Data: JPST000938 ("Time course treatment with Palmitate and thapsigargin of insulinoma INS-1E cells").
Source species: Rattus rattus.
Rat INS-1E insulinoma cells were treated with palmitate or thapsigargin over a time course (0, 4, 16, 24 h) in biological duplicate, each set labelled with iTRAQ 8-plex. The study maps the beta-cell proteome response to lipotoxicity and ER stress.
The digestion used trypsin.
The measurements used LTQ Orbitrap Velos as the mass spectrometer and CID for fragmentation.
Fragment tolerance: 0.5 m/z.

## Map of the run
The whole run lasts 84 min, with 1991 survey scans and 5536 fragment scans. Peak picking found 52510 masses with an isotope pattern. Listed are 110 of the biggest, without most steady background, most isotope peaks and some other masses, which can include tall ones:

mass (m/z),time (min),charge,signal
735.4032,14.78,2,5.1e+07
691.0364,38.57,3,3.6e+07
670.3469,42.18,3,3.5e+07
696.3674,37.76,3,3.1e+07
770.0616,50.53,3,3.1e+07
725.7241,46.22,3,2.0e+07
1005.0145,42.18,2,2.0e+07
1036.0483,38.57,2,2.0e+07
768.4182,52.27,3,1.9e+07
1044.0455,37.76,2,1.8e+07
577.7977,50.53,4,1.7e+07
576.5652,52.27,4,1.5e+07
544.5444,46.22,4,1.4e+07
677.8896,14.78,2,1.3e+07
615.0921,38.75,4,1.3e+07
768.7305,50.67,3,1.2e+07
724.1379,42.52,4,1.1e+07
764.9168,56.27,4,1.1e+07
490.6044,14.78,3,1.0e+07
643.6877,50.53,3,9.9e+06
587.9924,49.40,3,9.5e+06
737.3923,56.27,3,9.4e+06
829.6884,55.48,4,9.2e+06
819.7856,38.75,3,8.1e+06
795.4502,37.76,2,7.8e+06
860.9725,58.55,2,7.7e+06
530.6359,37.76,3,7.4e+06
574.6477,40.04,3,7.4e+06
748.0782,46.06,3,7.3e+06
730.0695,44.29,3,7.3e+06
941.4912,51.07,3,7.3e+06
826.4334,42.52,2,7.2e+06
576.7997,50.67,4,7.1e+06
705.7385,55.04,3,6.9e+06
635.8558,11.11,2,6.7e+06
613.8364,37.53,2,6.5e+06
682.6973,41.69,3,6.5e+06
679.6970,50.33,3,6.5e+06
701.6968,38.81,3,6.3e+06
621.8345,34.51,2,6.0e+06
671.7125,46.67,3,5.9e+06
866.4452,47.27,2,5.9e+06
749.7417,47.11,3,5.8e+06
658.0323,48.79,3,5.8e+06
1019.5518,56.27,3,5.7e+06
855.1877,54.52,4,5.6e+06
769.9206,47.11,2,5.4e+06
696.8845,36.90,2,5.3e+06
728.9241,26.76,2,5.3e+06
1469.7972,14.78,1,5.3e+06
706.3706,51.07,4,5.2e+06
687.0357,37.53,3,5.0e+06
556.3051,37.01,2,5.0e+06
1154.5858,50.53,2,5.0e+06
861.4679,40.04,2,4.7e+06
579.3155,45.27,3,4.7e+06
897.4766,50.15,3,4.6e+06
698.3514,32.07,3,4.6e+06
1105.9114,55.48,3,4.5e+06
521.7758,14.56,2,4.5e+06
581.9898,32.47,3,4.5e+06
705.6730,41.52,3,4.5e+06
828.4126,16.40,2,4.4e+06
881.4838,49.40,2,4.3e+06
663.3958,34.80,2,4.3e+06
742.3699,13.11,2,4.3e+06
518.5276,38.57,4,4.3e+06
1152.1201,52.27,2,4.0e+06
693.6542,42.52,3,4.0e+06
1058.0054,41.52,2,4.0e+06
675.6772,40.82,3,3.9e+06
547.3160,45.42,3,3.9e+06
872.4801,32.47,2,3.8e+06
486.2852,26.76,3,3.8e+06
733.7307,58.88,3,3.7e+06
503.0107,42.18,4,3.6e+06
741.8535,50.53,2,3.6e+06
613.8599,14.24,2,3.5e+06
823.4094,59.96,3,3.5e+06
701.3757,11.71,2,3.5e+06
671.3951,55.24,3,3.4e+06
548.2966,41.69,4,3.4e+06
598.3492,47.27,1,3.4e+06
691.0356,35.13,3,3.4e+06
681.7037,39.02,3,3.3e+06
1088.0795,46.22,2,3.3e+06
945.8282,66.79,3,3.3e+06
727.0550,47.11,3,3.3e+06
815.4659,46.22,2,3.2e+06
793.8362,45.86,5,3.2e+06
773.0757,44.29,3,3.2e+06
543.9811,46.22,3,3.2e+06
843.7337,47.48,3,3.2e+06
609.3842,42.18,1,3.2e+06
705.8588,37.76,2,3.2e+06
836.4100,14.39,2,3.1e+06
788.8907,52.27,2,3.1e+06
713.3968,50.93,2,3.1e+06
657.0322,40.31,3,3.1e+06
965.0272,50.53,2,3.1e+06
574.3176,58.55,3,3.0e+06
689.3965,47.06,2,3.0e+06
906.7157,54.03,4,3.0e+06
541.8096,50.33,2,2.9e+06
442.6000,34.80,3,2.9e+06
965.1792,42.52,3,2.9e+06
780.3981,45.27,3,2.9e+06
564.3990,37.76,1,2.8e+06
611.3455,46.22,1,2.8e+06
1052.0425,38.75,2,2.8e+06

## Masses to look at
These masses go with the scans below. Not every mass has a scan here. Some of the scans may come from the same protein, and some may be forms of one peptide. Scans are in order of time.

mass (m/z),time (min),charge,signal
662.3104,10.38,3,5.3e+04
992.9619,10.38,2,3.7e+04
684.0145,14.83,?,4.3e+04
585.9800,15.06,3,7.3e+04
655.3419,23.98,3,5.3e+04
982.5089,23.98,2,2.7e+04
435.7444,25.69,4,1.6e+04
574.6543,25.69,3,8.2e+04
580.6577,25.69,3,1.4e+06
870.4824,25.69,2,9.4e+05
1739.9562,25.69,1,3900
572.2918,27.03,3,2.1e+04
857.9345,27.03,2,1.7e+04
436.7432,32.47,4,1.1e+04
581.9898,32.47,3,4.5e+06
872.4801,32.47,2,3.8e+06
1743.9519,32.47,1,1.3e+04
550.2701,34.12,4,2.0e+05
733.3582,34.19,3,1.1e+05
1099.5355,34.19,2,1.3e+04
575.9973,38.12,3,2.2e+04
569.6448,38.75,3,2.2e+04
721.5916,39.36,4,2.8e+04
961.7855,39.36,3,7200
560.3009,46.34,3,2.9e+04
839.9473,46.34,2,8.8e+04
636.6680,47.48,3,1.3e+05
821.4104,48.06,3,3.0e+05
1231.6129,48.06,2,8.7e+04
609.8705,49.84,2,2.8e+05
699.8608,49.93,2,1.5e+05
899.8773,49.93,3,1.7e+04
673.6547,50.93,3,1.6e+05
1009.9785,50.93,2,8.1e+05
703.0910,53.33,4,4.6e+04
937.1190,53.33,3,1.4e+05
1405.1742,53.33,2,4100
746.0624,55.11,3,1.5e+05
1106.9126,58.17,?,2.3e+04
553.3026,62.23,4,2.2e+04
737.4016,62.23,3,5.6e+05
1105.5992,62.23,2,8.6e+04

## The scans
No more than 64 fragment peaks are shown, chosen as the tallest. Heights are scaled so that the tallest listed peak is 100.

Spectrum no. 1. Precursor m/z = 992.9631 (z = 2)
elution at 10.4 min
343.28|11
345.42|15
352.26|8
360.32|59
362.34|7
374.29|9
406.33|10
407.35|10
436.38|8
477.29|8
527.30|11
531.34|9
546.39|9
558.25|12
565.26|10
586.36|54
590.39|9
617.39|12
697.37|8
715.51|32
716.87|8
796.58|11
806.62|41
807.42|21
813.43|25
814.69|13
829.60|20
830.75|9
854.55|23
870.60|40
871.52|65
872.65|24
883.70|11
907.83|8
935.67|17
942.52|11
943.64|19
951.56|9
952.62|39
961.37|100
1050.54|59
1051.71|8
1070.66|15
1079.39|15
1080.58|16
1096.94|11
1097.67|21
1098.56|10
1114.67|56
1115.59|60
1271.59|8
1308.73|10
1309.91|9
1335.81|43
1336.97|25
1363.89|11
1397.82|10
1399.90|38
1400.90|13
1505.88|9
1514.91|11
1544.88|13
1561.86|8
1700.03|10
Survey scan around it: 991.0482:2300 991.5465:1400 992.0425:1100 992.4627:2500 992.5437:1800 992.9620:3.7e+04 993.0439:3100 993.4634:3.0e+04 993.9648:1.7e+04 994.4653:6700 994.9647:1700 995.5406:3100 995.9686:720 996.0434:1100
Match: (itraq8)-TTM(ox)TDEDREPENAR
Probability correct: 90%
From: AT-rich interactive domain-containing protein 3 (Arid3a, B5DEX9, Rattus norvegicus)
Peaks accounted for: {"y3-17": 343.28, "y3": 360.32, "b1": 406.33, "y7^2+": 436.38, "y5": 586.36, "y6-18": 697.37, "y6": 715.51, "y7-17": 854.55, "b5": 870.60, "y7": 871.52, "y7 M+1": 872.65, "y9-18": 1097.67, "y9-18 M+1": 1098.56, "b7": 1114.67, "y9": 1115.59, "b9": 1399.90, "b9 M+1": 1400.90, "y13-18": 1561.86}

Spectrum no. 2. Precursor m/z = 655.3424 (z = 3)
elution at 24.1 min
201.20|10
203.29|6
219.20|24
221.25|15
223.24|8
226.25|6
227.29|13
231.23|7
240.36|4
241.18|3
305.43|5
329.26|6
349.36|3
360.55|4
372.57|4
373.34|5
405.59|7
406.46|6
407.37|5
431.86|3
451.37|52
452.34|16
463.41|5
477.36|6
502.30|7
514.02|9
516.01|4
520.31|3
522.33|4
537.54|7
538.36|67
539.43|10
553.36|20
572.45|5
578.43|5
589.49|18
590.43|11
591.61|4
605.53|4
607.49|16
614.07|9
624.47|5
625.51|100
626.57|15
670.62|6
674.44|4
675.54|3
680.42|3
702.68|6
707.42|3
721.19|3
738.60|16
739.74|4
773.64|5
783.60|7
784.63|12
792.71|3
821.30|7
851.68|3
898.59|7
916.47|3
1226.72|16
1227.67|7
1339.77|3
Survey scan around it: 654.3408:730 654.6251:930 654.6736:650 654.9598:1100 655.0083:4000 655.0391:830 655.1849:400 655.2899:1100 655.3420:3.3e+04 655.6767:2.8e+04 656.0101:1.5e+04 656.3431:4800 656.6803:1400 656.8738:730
Match: (itraq8)-TM(ox)TEDQEALSSK(itraq8)
Probability correct: 99%
From: GRIP and coiled-coil domain-containing protein 2 (Gcc2, D3ZZL9, Rattus norvegicus)
Peaks accounted for: {"y1^2+": 226.25, "y1": 451.37, "y1 M+1": 452.34, "b6^2+": 514.02, "y2": 538.36, "y2 M+1": 539.43, "b2": 553.36, "b7^2+": 578.43, "y3-18": 607.49, "b8^2+": 614.07, "y3": 625.51, "y3 M+1": 626.57, "b9^2+": 670.62, "y4": 738.60, "y4 M+1": 739.74, "b4": 783.60, "b5": 898.59, "b8": 1226.72, "b8 M+1": 1227.67, "b9": 1339.77}

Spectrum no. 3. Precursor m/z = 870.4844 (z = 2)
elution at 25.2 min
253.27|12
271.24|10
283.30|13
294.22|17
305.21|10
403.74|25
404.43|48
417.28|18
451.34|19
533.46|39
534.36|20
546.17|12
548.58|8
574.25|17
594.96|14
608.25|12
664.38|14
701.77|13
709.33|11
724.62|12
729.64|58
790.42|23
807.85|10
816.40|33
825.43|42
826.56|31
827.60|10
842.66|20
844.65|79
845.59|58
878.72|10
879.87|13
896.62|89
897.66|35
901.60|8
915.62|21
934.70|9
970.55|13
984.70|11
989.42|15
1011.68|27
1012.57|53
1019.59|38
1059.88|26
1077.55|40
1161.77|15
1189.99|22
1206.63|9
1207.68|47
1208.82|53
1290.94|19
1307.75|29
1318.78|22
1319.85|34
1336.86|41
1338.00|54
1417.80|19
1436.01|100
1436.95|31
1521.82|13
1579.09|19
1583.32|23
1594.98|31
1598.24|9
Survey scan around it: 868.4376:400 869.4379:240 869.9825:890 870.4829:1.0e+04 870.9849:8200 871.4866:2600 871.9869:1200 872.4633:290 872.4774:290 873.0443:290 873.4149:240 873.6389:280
Match: (itraq8)-VEPVDASGTEK(itraq8)
Probability correct: 99%
From: 4-trimethylaminobutyraldehyde dehydrogenase (Aldh9a1, Q9JLJ3, Rattus norvegicus)
Peaks accounted for: {"b1": 404.43, "y1": 451.34, "b2": 533.46, "b4": 729.64, "y5": 825.43, "b5": 844.65, "y6-18": 878.72, "y6": 896.62, "y6 M+1": 897.66, "b6": 915.62, "b7-18": 984.70, "y7": 1011.68, "y9": 1207.68, "y10-18": 1318.78, "y10-17": 1319.85, "y10": 1336.86}

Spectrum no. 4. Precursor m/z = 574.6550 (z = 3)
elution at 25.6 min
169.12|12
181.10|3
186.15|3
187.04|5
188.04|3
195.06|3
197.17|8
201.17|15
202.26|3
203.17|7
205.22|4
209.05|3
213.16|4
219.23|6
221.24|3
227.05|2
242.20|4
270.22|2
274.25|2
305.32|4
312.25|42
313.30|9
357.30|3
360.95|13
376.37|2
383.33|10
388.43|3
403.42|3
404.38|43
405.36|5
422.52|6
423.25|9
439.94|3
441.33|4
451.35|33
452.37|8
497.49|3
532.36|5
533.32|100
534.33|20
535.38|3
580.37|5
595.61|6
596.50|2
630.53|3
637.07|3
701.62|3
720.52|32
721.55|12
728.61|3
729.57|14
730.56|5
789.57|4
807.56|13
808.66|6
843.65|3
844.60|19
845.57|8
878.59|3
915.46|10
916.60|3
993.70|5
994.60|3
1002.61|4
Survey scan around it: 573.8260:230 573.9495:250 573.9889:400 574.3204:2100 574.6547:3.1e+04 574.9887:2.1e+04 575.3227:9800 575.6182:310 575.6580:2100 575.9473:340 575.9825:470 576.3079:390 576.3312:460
Against scan 3, the neutral mass is about 18.01 Da lighter. Recurring here: that scan's b2, b4, b5, b6 and y1. Shifted by that mass: scan 3's y5 to 807.56, y6 to 878.59, y7 to 993.70.
Match: (itraq8)-VEPVDASGT(-h2o)EK(itraq8)
Probability correct: 85%
From: 4-trimethylaminobutyraldehyde dehydrogenase (Aldh9a1, Q9JLJ3, Rattus norvegicus)
Peaks accounted for: {"y4^2+": 360.95, "a1": 376.37, "b1 or y5^2+": 404.38, "y6^2+": 439.94, "y1": 451.35, "y1 M+1": 452.37, "y7^2+": 497.49, "b2": 533.32, "b2 M+1": 534.33, "y2": 580.37, "b3": 630.53, "y4": 720.52, "y4 M+1": 721.55, "b4": 729.57, "b4 M+1": 730.56, "y5-18": 789.57, "y5": 807.56, "y5 M+1": 808.66, "b5": 844.60, "b5 M+1": 845.57, "y6": 878.59, "b6": 915.46, "b6 M+1": 916.60, "y7": 993.70, "y7 M+1": 994.60, "b7": 1002.61}

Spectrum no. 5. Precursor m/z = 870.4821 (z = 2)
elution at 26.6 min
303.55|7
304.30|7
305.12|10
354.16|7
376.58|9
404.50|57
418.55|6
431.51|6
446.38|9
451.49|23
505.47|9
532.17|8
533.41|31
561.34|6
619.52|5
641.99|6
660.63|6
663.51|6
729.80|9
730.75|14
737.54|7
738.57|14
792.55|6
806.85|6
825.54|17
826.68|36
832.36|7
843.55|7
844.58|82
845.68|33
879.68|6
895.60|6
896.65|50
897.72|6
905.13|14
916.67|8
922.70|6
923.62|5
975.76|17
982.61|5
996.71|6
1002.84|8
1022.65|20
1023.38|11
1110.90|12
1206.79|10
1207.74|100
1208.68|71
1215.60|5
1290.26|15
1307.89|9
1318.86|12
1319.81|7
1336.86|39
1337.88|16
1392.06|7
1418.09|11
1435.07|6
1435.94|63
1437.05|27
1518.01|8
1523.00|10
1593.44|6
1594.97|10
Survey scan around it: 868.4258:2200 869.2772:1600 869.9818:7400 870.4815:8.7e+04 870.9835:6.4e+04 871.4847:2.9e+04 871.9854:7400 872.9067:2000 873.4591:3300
Same precursor as scan 3. Shared peaks include that scan's b1, b2, b5, y1, y5, y6, y9 and y10.
Match: (itraq8)-VEPVDASGTEK(itraq8)
Probability correct: 99%
From: 4-trimethylaminobutyraldehyde dehydrogenase (Aldh9a1, Q9JLJ3, Rattus norvegicus)
Peaks accounted for: {"b1": 404.50, "y1": 451.49, "a2": 505.47, "b2": 533.41, "y3-18": 663.51, "y4": 738.57, "y5": 825.54, "b5-18": 826.68, "b5": 844.58, "b5 M+1": 845.68, "y6-17": 879.68, "y6": 896.65, "b7": 1002.84, "y8": 1110.90, "y9": 1207.74, "y9 M+1": 1208.68, "y10-18": 1318.86, "y10": 1336.86, "y10 M+1": 1337.88}

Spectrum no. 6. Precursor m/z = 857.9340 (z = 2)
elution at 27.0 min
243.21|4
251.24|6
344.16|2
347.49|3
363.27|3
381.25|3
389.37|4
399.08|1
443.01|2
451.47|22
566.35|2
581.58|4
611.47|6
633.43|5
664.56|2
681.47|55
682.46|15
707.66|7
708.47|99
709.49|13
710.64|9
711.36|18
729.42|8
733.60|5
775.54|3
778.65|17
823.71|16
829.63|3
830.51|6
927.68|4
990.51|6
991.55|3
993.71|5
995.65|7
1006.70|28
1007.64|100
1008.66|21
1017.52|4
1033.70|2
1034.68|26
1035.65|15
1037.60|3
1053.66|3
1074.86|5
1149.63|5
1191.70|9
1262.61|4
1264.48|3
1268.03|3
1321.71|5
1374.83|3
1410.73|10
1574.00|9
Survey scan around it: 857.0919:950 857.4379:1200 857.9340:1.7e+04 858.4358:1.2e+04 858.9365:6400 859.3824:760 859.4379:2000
Match: (itraq8)-FNDPNDPC(cam)K(itraq8)
Probability correct: 99%
From: ATP-dependent RNA helicase SUPV3L1, mitochondrial (Supv3l1, Q5EBA1, Rattus norvegicus)
Peaks accounted for: {"y1": 451.47, "y2": 611.47, "b3-17": 664.56, "b3": 681.47, "b3 M+1": 682.46, "y3": 708.47, "y3 M+1": 709.49, "b4": 778.65, "y4": 823.71, "b6-17": 990.51, "b6-17 M+1": 991.55, "b6": 1007.64, "b6 M+1": 1008.66, "y6": 1034.68, "y6 M+1": 1035.65, "y7": 1149.63}

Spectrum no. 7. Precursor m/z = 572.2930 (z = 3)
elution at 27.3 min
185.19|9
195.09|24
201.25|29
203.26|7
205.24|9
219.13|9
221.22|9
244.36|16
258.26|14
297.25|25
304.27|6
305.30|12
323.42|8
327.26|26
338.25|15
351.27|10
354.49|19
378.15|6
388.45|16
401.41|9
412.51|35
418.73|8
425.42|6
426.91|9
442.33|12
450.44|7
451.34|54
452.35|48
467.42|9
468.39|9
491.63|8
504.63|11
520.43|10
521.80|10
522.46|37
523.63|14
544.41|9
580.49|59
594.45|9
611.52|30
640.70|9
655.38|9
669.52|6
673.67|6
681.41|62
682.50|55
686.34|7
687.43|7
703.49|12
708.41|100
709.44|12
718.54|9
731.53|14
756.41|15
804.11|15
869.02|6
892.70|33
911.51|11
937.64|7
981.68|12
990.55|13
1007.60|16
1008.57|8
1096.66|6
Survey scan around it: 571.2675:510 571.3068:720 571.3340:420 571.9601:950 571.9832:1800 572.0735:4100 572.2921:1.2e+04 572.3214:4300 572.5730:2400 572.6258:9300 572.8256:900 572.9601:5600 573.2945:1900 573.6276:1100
Same neutral mass as scan 6, in a different charge state and at about the same time. Recurring here: scan 6's b3, b6, y1, y2 and y3.
Match: (itraq8)-FNDPNDPC(cam)K(itraq8)
Probability correct: 99%
From: ATP-dependent RNA helicase SUPV3L1, mitochondrial (Supv3l1, Q5EBA1, Rattus norvegicus)
Peaks accounted for: {"y4^2+": 412.51, "y1": 451.34, "b6^2+": 504.63, "y2": 611.52, "b3": 681.41, "y3": 708.41, "y3 M+1": 709.44, "y5": 937.64, "b6-17": 990.55, "b6": 1007.60, "b6 M+1": 1008.57}

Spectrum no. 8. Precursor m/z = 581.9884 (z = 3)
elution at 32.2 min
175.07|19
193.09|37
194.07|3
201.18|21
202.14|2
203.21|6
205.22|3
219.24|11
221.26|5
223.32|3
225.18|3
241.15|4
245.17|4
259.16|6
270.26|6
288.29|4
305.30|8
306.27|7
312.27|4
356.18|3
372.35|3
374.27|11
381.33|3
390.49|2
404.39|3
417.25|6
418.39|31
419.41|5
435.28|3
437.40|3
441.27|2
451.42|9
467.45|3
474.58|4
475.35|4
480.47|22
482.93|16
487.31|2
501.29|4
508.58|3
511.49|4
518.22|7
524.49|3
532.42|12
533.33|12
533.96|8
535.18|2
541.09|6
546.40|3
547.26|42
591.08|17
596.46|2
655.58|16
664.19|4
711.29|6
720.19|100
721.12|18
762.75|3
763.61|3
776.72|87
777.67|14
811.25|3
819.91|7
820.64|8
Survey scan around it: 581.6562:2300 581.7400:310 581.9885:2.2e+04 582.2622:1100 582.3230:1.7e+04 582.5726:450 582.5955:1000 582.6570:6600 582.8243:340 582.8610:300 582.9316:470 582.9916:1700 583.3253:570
Match: (itraq8)-LNK(itraq8)TDEEISS
Probability correct: 99%
From: Syntaxin-binding protein 1 (Stxbp1, P61765, Rattus norvegicus)
Peaks accounted for: {"y2-18": 175.07, "y2": 193.09, "b1": 418.39, "b1 M+1": 419.41, "y4": 435.28, "b3^2+": 482.93, "b2": 532.42, "b4^2+": 533.33, "y5-17 or b9^3+": 547.26, "b5^2+": 591.08, "b6^2+": 655.58, "b7^2+": 720.19, "b8^2+": 776.72}

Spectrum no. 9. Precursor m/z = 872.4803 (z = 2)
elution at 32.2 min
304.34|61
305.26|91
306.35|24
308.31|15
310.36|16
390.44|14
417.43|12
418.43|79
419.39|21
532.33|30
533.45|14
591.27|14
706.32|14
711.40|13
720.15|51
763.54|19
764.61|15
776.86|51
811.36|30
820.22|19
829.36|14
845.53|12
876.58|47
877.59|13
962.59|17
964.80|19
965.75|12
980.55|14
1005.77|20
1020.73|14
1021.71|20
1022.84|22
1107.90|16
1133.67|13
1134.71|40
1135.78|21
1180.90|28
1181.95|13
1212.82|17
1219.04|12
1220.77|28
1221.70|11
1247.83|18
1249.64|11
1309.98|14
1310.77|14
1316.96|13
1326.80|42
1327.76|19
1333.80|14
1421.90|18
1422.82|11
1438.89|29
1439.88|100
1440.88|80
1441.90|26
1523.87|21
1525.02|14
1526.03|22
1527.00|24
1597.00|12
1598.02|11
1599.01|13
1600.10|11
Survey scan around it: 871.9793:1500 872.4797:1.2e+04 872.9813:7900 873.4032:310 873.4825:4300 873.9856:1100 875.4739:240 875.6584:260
The same neutral mass as scan 8, at another charge and at about the same time. The peaks in common include scan 8's b1, b2, b7^2+ and b8^2+.
Match: (itraq8)-LNK(itraq8)TDEEISS
Probability correct: 99%
From: Syntaxin-binding protein 1 (Stxbp1, P61765, Rattus norvegicus)
Peaks accounted for: {"a1": 390.44, "b1": 418.43, "b1 M+1": 419.39, "b2": 532.33, "b2 M+1": 533.45, "b7^2+": 720.15, "b8^2+": 776.86, "b9^2+": 820.22, "b3": 964.80, "b3 M+1": 965.75, "b5": 1180.90, "b5 M+1": 1181.95, "y8": 1212.82, "b6": 1309.98, "y9": 1326.80, "y9 M+1": 1327.76, "b7-17": 1421.90, "b7-17 M+1": 1422.82, "b7": 1438.89}

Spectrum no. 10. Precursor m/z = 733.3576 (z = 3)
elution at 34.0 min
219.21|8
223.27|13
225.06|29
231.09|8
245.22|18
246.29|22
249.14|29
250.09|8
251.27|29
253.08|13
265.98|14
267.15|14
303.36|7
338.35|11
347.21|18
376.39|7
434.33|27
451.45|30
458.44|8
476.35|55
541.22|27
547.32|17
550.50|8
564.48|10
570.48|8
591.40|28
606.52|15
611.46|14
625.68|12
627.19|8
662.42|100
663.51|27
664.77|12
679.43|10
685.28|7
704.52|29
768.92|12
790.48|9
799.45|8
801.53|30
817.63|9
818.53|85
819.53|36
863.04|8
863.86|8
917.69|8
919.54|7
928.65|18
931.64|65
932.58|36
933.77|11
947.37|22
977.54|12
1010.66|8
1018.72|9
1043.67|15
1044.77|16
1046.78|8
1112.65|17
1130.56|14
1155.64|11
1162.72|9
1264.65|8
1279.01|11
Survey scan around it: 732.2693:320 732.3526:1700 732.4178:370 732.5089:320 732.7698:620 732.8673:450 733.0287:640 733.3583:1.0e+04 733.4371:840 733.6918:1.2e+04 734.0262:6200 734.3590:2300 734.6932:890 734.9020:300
Match: (itraq8)-ELDHEDSHLNLDETAR
Probability correct: 99%
From: Bromodomain-containing protein 9 (Brd9, D4ACF5, Rattus norvegicus)
Peaks accounted for: {"y2": 246.29, "y3": 347.21, "b1": 434.33, "y4": 476.35, "b2": 547.32, "y5": 591.40, "b3": 662.42, "b3 M+1": 663.51, "y6": 704.52, "y13^2+": 768.92, "b4": 799.45, "y7-17": 801.53, "y14-18^2+": 817.63, "y7": 818.53, "y7 M+1": 819.53, "b13-18^2+": 917.69, "b5": 928.65, "y8": 931.64, "y8 M+1": 932.58, "b6": 1043.67, "b7-18": 1112.65, "b7": 1130.56, "y10": 1155.64}

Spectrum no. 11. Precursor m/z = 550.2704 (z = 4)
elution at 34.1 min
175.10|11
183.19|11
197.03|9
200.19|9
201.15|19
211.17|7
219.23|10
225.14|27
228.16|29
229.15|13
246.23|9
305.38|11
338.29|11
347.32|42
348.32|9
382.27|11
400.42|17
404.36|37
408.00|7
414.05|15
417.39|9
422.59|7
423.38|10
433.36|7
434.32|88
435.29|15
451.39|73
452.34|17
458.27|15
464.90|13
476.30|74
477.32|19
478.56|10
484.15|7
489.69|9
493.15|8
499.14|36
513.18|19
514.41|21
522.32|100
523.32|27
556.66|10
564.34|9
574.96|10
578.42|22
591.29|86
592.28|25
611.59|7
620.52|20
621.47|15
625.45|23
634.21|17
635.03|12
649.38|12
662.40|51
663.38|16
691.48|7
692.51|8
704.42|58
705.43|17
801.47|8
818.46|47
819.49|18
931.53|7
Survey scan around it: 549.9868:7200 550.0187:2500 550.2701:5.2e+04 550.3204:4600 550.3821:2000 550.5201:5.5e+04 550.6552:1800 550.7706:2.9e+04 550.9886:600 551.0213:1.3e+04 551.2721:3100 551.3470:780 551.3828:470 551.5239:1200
Same neutral mass as scan 10, in a different charge state and at about the same time. Recurring here: that scan's b3, y2, y3, y4, y5, y6, y7 and y8.
Match: (itraq8)-ELDHEDSHLNLDETAR
Probability correct: 99%
From: Bromodomain-containing protein 9 (Brd9, D4ACF5, Rattus norvegicus)
Peaks accounted for: {"y1": 175.10, "y2-18": 228.16, "y2": 246.23, "y3": 347.32, "b4^2+": 400.42, "b1": 434.32, "b1 M+1": 435.29, "y4-18": 458.27, "b5^2+": 464.90, "y4": 476.30, "y4 M+1": 477.32, "b10^3+": 499.14, "b6^2+": 522.32, "y10^2+": 578.42, "y5": 591.29, "y5 M+1": 592.28, "b8-18^2+": 625.45, "b3": 662.40, "b3 M+1": 663.38, "y6": 704.42, "y6 M+1": 705.43, "y7-17": 801.47, "y7": 818.46, "y7 M+1": 819.49, "y8": 931.53}

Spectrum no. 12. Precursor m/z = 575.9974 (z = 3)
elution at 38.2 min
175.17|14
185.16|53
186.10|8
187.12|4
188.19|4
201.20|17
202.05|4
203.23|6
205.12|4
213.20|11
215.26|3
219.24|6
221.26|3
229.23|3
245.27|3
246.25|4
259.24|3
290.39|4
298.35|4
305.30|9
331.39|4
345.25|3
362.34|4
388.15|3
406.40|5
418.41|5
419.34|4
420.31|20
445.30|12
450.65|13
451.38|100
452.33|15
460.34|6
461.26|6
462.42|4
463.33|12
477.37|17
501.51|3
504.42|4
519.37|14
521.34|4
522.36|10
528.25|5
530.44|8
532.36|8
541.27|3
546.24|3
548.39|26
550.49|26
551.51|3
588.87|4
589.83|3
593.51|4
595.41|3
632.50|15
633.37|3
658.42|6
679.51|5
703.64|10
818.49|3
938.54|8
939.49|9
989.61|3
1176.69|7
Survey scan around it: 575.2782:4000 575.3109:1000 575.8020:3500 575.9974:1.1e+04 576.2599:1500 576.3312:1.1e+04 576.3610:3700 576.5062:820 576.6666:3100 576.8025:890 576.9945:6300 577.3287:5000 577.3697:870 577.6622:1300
Match: (itraq8)-TILADNDEVK(itraq8)
Probability correct: 99%
From: Jade family PHD finger 2 (Jade2, A0ABK0LGP6, Rattus norvegicus)
Peaks accounted for: {"b1": 406.40, "y1": 451.38, "y1 M+1": 452.33, "b2": 519.37, "y2": 550.49, "y2 M+1": 551.51, "b8^2+": 588.87, "b3": 632.50, "b3 M+1": 633.37, "y3": 679.51, "b4": 703.64, "b5": 818.49, "b8": 1176.69}

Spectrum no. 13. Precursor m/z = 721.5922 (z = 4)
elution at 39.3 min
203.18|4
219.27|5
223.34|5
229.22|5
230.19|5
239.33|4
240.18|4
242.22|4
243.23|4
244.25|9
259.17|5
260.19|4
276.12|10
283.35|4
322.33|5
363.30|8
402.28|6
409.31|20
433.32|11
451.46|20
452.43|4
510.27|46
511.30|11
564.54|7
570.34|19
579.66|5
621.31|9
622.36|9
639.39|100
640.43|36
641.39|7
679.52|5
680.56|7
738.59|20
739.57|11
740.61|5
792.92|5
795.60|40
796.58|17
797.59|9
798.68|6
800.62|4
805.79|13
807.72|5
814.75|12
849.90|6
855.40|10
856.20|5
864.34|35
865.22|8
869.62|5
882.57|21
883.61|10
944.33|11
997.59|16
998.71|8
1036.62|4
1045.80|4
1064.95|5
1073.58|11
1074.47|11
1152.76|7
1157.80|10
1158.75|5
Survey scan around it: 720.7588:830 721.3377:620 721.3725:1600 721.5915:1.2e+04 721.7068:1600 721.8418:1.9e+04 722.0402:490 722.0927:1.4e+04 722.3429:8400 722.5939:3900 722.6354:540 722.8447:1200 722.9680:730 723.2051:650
Match: (itraq8)-QHIDELRDNDSVC(cam)DSGVETSFR
Probability correct: 99%
From: Nuclear factor NF-kappa-B p105 subunit (Nfkb1, Q63369, Rattus norvegicus)
Peaks accounted for: {"y2": 322.33, "y3": 409.31, "b1": 433.32, "y4": 510.27, "y4 M+1": 511.30, "b2": 570.34, "y5-18": 621.31, "y5": 639.39, "y5 M+1": 640.43, "y6": 738.59, "y6 M+1": 739.57, "y7": 795.60, "y7 M+1": 796.58, "b11-18^2+": 805.79, "b11^2+": 814.75, "b12^2+": 864.34, "y8": 882.57, "y8 M+1": 883.61, "b13^2+": 944.33, "y9": 997.59, "y9 M+1": 998.71, "b16^2+": 1073.58, "y20^2+ or y10": 1157.80}

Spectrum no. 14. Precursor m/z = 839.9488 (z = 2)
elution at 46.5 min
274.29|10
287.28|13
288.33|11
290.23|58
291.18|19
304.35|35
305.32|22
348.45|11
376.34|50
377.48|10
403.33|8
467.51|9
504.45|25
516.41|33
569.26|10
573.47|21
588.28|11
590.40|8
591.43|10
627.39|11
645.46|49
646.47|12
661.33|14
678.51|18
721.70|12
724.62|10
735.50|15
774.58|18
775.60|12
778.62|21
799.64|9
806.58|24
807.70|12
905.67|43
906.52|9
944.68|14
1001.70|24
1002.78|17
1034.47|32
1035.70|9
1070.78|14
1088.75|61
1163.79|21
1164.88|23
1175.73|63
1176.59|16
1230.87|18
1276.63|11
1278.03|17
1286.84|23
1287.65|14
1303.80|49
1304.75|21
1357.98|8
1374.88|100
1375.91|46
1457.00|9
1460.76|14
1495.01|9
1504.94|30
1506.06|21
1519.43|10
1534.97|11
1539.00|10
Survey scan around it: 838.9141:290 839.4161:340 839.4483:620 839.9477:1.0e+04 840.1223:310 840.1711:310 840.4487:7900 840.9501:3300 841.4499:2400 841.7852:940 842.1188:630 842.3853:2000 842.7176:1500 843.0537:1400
Match: (itraq8)-AQSSGAVEEILDR
Probability correct: 99%
From: BET1-like protein (Bet1l, A6HXK9, Rattus norvegicus)
Peaks accounted for: {"y2": 290.23, "a1": 348.45, "b1": 376.34, "b1 M+1": 377.48, "y3": 403.33, "b2": 504.45, "y4": 516.41, "b3-18": 573.47, "b3": 591.43, "y5": 645.46, "y5 M+1": 646.47, "b4": 678.51, "b5": 735.50, "y6": 774.58, "b6": 806.58, "b6 M+1": 807.70, "b7": 905.67, "b7 M+1": 906.52, "y8": 944.68, "y9": 1001.70, "y9 M+1": 1002.78, "y10": 1088.75, "b9": 1163.79, "y11": 1175.73, "y11 M+1": 1176.59, "y12": 1303.80, "y12 M+1": 1304.75, "b12": 1504.94, "b12 M+1": 1506.06}

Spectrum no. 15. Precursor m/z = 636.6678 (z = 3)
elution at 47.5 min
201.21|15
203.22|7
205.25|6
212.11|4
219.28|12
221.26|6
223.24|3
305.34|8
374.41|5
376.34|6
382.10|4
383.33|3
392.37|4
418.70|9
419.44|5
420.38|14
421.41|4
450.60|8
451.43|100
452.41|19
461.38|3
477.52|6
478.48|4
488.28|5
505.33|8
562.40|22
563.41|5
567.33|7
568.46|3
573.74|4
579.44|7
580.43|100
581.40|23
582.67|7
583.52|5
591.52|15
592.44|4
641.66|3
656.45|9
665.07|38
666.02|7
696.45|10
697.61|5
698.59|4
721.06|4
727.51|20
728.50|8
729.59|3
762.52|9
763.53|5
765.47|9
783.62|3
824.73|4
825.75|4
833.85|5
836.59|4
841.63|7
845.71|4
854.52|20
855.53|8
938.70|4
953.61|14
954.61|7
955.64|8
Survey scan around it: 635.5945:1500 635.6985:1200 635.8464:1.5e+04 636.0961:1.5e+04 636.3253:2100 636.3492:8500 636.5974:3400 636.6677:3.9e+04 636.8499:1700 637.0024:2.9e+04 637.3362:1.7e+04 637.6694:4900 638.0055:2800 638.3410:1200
Match: (itraq8)-DFESAVNNFEK(itraq8)
Probability correct: 99%
From: Outer dynein arm-docking complex subunit 4 (Odad4, A6HJ41, Rattus norvegicus)
Peaks accounted for: {"a1": 392.37, "b5-18^2+": 418.70, "b1": 420.38, "y1": 451.43, "y1 M+1": 452.41, "y2-18": 562.40, "b2": 567.33, "b2 M+1": 568.46, "y2": 580.43, "y2 M+1": 581.40, "b8^2+": 591.52, "b9^2+": 665.07, "b3": 696.45, "b3 M+1": 697.61, "y3": 727.51, "y3 M+1": 728.50, "b4-18": 765.47, "b4": 783.62, "y4": 841.63, "b5": 854.52, "b5 M+1": 855.53, "b6": 953.61, "b6 M+1": 954.61, "y5": 955.64}

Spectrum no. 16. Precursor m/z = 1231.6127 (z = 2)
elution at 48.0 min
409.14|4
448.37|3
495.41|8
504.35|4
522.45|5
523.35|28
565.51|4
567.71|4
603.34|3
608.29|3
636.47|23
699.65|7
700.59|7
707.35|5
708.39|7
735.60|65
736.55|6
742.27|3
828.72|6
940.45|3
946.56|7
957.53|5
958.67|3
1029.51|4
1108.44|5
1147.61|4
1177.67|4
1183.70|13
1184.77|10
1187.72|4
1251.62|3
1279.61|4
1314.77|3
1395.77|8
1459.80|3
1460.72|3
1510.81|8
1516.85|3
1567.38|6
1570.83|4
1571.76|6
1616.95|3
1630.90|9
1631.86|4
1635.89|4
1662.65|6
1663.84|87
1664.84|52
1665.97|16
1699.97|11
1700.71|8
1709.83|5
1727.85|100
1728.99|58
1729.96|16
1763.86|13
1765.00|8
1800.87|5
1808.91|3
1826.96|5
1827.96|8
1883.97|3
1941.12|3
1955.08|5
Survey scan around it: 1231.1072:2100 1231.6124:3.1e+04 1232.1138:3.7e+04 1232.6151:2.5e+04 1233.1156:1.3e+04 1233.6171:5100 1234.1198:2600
Match: (itraq8)-W(diox)IVPGGGM(ox)EPEEEPSVAAVR
Probability correct: 90%
From: Diphosphoinositol polyphosphate phosphohydrolase 1 (Nudt3, Q566C7, Rattus norvegicus)
Peaks accounted for: {"a1": 495.41, "b1": 523.35, "b2": 636.47, "y7": 699.65, "b3": 735.60, "b3 M+1": 736.55, "y8": 828.72, "y9-17": 940.45, "b6": 946.56, "y9": 957.53, "y9 M+1": 958.67, "y11": 1183.70, "y11 M+1": 1184.77, "a9": 1251.62, "b9": 1279.61, "y13": 1459.80, "y13 M+1": 1460.72, "y14": 1516.85, "b12-18": 1616.95, "y16": 1630.90, "y16 M+1": 1631.86, "y17-18": 1709.83, "y17": 1727.85, "y17 M+1": 1728.99, "b13": 1763.86, "b13 M+1": 1765.00, "y18-18": 1808.91, "y18": 1826.96}

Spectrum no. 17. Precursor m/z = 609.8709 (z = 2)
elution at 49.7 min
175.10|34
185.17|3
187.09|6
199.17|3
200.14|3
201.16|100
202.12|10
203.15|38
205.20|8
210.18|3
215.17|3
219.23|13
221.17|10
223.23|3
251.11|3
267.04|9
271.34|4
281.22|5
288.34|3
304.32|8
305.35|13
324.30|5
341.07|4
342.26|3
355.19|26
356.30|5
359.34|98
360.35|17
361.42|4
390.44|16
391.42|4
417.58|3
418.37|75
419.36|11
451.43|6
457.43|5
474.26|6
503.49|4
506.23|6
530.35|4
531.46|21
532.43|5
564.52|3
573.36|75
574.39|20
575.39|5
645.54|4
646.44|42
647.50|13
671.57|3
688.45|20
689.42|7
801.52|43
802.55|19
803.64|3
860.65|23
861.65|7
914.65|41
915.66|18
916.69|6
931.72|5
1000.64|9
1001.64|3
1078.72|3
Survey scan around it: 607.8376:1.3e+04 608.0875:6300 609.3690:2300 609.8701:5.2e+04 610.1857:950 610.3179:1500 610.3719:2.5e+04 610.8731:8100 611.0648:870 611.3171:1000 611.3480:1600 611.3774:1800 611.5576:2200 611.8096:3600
Match: (itraq8)-IIDVDALR
Probability correct: 99%
From: KIAA1671 homolog (Kiaa1671, A0A0G2JZ88, Rattus norvegicus)
Peaks accounted for: {"y1": 175.10, "y2-17": 271.34, "y2": 288.34, "y3": 359.34, "y3 M+1": 360.35, "a1": 390.44, "b1": 418.37, "b1 M+1": 419.36, "y4": 474.26, "a2": 503.49, "b2": 531.46, "b2 M+1": 532.43, "y5": 573.36, "y5 M+1": 574.39, "b3": 646.44, "b3 M+1": 647.50, "y6": 688.45, "y6 M+1": 689.42, "y7": 801.52, "y7 M+1": 802.55, "b5": 860.65, "b5 M+1": 861.65, "b6": 931.72}

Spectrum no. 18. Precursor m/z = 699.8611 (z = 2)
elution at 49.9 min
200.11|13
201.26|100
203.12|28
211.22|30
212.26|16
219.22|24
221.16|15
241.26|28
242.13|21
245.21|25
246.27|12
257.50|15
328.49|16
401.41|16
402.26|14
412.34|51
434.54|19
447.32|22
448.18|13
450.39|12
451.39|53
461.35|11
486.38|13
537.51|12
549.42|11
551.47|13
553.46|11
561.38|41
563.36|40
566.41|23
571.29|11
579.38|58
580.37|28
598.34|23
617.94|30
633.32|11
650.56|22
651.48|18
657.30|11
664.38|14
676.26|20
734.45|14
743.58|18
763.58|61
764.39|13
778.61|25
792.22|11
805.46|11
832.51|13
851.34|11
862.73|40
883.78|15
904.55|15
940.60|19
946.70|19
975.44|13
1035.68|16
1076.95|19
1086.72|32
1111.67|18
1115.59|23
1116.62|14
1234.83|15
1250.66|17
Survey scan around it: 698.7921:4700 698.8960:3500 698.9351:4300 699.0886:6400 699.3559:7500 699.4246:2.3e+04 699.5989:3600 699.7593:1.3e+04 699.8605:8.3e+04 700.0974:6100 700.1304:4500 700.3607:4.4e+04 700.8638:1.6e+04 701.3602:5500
Match: unassigned

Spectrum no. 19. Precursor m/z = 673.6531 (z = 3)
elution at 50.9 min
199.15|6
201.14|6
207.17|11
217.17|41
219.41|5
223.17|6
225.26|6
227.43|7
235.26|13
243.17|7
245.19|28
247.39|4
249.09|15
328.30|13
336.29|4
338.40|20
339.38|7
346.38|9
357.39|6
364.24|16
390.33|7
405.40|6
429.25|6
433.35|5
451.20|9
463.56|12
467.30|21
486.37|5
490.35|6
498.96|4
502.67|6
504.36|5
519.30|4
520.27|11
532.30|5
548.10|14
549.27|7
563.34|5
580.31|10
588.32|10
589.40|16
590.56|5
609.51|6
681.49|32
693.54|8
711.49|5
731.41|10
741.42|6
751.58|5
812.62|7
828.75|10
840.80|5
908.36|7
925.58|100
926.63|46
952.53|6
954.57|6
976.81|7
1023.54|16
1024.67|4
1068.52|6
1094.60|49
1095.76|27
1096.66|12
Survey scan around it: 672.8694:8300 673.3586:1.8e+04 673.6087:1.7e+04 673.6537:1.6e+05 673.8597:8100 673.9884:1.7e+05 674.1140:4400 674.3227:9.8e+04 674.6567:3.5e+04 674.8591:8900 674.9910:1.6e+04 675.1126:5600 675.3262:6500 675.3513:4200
Match: (ac)-SSFSSEERAAPFTLEYR
Probability correct: 99%
From: inorganic diphosphatase (Ppa1, Q499R7, Rattus norvegicus)
Peaks accounted for: {"b2-18": 199.15, "b2": 217.17, "a3": 336.29, "y2": 338.40, "b3": 364.24, "b4-18": 433.35, "b4": 451.20, "y7^2+": 463.56, "y3": 467.30, "y8^2+": 498.96, "b5-18": 520.27, "b10^2+": 548.10, "y4-17": 563.34, "y4": 580.31, "y5": 681.49, "y12^2+": 741.42, "y14^2+": 828.75, "y7": 925.58, "y7 M+1": 926.63, "b8": 952.53, "b9": 1023.54, "b9 M+1": 1024.67, "b10": 1094.60, "b10 M+1": 1095.76}

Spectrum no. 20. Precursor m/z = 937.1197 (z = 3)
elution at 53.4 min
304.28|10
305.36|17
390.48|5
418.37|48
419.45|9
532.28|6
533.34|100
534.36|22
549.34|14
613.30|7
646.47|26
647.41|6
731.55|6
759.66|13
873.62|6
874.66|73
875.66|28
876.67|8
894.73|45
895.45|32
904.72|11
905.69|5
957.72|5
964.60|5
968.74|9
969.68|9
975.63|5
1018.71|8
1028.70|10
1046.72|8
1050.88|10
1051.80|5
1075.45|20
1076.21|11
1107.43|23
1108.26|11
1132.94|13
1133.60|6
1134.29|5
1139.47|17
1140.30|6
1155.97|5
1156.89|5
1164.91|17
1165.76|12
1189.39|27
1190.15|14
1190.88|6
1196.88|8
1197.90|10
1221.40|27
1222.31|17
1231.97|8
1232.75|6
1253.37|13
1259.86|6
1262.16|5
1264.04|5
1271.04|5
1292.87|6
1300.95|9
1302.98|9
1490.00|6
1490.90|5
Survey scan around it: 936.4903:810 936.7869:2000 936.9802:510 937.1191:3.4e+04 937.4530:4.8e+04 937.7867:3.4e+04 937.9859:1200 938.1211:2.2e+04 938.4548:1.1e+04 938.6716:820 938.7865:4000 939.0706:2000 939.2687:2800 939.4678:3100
Match: (itraq8)-LDILDTAGQEEFGAM(ox)REQYM(ox)R
Probability correct: 99%
From: RCG40097 (Rras2, F7ESH4, Rattus norvegicus)
Peaks accounted for: {"y2-18": 304.28, "a1": 390.48, "b1": 418.37, "b1 M+1": 419.45, "b2": 533.34, "b2 M+1": 534.36, "y4": 613.30, "b3": 646.47, "b3 M+1": 647.41, "a4": 731.55, "b4 or y19^3+": 759.66, "y14-18^2+": 873.62, "b5": 874.66, "b5 M+1": 875.66, "y16^2+": 968.74, "b6": 975.63, "a7": 1018.71, "b7-18": 1028.70, "b7": 1046.72, "y19^2+": 1139.47, "y20^2+": 1196.88}

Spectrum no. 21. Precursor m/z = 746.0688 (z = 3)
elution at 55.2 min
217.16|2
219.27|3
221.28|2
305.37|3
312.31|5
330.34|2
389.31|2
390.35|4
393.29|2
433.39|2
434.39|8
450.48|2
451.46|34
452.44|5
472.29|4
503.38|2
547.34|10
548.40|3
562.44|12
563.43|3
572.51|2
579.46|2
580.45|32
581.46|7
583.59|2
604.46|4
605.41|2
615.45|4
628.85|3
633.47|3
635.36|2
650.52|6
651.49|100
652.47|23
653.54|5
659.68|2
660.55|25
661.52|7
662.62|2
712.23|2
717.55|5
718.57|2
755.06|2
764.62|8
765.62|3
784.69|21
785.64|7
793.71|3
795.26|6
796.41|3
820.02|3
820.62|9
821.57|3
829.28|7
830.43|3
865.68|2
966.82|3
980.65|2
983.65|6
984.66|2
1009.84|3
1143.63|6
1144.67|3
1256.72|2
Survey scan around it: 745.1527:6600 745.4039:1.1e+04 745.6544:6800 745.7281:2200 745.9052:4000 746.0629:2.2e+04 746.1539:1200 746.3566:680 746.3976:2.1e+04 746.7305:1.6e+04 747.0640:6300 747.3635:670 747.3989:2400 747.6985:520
Match: (itraq8)-ELIC(cam)YC(cam)LDTIAEK(itraq8)
Probability correct: 90%
From: DNA repair protein XRCC4 (Xrcc4, A0A8I5Y5Z6, Rattus norvegicus)
Peaks accounted for: {"b1": 434.39, "y1": 451.46, "y1 M+1": 452.44, "y7^2+ or b2": 547.34, "y2-18": 562.44, "b6^2+": 572.51, "y2": 580.45, "y2 M+1": 581.46, "y3-18": 633.47, "y3": 651.49, "y3 M+1": 652.47, "b3": 660.55, "b3 M+1": 661.52, "y4": 764.62, "y4 M+1": 765.62, "b10-18^2+": 784.69, "b10^2+": 793.71, "b4": 820.62, "b4 M+1": 821.57, "y5": 865.68, "y6": 980.65, "b5": 983.65, "b5 M+1": 984.66, "b6": 1143.63, "b6 M+1": 1144.67, "b7": 1256.72}

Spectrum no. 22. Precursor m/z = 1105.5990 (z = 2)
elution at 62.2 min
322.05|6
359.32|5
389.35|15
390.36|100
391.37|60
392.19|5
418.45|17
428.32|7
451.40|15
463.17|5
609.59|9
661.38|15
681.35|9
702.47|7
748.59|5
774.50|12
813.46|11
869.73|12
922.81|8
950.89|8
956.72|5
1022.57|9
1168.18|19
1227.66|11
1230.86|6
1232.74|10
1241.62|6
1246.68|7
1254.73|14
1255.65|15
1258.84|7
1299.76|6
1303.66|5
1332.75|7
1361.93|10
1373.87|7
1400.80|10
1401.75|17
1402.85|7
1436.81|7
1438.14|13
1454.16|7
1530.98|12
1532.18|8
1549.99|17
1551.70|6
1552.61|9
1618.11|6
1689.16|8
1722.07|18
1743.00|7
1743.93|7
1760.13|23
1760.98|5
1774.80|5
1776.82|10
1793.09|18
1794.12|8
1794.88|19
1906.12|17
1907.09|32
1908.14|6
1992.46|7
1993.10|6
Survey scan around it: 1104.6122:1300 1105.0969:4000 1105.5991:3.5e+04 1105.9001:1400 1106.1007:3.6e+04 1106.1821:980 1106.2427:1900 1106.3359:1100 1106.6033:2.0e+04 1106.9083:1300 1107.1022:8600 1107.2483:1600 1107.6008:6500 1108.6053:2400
Match: (itraq8)-LAGDLGFEFFEASAK(itraq8)
Probability correct: 99%
From: GTP-binding protein Rab-3D (Rab3d, Q63942, Rattus norvegicus)
Peaks accounted for: {"a1": 390.36, "b1": 418.45, "y1": 451.40, "y3": 609.59, "b4": 661.38, "b5": 774.50, "b6-18": 813.46, "y6": 956.72, "y8": 1232.74, "b9": 1254.73, "y9-18": 1361.93, "a10": 1373.87, "b10": 1401.75, "b10 M+1": 1402.85, "y10": 1436.81, "b11": 1530.98, "b11 M+1": 1532.18, "y11": 1549.99, "b13": 1689.16, "y13": 1722.07, "b14-17": 1743.00, "b14-17 M+1": 1743.93, "b14": 1760.13, "b14 M+1": 1760.98, "y14": 1793.09, "y14 M+1": 1794.12}

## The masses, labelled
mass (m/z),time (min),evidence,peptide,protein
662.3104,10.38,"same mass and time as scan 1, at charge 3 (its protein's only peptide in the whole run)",(itraq8)-TTM(ox)TDEDREPENAR,Arid3a (rests on one peptide)
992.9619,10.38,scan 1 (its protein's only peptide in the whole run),(itraq8)-TTM(ox)TDEDREPENAR,Arid3a (rests on one peptide)
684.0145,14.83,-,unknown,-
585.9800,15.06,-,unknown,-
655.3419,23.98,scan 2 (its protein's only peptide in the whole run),(itraq8)-TM(ox)TEDQEALSSK(itraq8),Gcc2 (rests on one peptide)
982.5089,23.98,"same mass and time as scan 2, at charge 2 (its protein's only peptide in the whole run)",(itraq8)-TM(ox)TEDQEALSSK(itraq8),Gcc2 (rests on one peptide)
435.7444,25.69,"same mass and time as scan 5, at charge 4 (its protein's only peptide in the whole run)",(itraq8)-VEPVDASGTEK(itraq8),Aldh9a1 (rests on one peptide)
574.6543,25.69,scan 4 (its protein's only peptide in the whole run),(itraq8)-VEPVDASGT(-h2o)EK(itraq8),Aldh9a1 (rests on one peptide)
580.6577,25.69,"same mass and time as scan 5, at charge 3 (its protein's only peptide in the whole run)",(itraq8)-VEPVDASGTEK(itraq8),Aldh9a1 (rests on one peptide)
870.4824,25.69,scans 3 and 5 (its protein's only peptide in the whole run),(itraq8)-VEPVDASGTEK(itraq8),Aldh9a1 (rests on one peptide)
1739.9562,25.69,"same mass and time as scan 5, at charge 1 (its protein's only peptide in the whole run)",(itraq8)-VEPVDASGTEK(itraq8),Aldh9a1 (rests on one peptide)
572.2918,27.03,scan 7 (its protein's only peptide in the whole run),(itraq8)-FNDPNDPC(cam)K(itraq8),Supv3l1 (rests on one peptide)
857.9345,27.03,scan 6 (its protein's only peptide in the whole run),(itraq8)-FNDPNDPC(cam)K(itraq8),Supv3l1 (rests on one peptide)
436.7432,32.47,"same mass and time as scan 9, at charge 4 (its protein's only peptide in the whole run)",(itraq8)-LNK(itraq8)TDEEISS,Stxbp1 (rests on one peptide)
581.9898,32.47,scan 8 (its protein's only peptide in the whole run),(itraq8)-LNK(itraq8)TDEEISS,Stxbp1 (rests on one peptide)
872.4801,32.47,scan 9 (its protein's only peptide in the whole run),(itraq8)-LNK(itraq8)TDEEISS,Stxbp1 (rests on one peptide)
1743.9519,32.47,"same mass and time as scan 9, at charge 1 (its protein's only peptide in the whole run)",(itraq8)-LNK(itraq8)TDEEISS,Stxbp1 (rests on one peptide)
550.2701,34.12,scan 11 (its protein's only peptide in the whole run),(itraq8)-ELDHEDSHLNLDETAR,Brd9 (rests on one peptide)
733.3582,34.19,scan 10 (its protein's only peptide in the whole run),(itraq8)-ELDHEDSHLNLDETAR,Brd9 (rests on one peptide)
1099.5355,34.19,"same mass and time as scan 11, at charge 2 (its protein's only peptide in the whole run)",(itraq8)-ELDHEDSHLNLDETAR,Brd9 (rests on one peptide)
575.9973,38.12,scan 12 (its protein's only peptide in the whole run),(itraq8)-TILADNDEVK(itraq8),Jade2 (rests on one peptide)
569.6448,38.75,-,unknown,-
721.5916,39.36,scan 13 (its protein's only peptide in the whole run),(itraq8)-QHIDELRDNDSVC(cam)DSGVETSFR,Nfkb1 (rests on one peptide)
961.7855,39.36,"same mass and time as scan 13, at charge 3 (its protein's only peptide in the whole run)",(itraq8)-QHIDELRDNDSVC(cam)DSGVETSFR,Nfkb1 (rests on one peptide)
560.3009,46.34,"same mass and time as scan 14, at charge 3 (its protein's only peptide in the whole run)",(itraq8)-AQSSGAVEEILDR,Bet1l (rests on one peptide)
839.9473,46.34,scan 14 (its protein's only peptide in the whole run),(itraq8)-AQSSGAVEEILDR,Bet1l (rests on one peptide)
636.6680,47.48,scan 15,(itraq8)-DFESAVNNFEK(itraq8),Odad4
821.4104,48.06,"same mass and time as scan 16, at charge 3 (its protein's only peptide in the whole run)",(itraq8)-W(diox)IVPGGGM(ox)EPEEEPSVAAVR,Nudt3 (rests on one peptide)
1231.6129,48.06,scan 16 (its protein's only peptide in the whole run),(itraq8)-W(diox)IVPGGGM(ox)EPEEEPSVAAVR,Nudt3 (rests on one peptide)
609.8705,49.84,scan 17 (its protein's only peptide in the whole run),(itraq8)-IIDVDALR,KIAA1671 homolog (A0A0G2JZ88) (rests on one peptide)
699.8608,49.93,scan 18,unknown,-
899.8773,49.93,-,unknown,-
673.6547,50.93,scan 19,(ac)-SSFSSEERAAPFTLEYR,Ppa1
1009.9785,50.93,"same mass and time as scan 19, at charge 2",(ac)-SSFSSEERAAPFTLEYR,Ppa1
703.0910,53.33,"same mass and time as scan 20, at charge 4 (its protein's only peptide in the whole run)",(itraq8)-LDILDTAGQEEFGAM(ox)REQYM(ox)R,Rras2 (rests on one peptide)
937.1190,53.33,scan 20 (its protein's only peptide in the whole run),(itraq8)-LDILDTAGQEEFGAM(ox)REQYM(ox)R,Rras2 (rests on one peptide)
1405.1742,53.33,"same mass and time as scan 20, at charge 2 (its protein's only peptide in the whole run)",(itraq8)-LDILDTAGQEEFGAM(ox)REQYM(ox)R,Rras2 (rests on one peptide)
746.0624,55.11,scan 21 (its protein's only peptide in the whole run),(itraq8)-ELIC(cam)YC(cam)LDTIAEK(itraq8),Xrcc4 (rests on one peptide)
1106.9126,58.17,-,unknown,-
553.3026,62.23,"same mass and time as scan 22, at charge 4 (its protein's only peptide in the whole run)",(itraq8)-LAGDLGFEFFEASAK(itraq8),Rab3d (rests on one peptide)
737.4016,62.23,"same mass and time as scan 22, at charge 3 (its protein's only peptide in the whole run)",(itraq8)-LAGDLGFEFFEASAK(itraq8),Rab3d (rests on one peptide)
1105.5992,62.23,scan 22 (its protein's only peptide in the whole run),(itraq8)-LAGDLGFEFFEASAK(itraq8),Rab3d (rests on one peptide)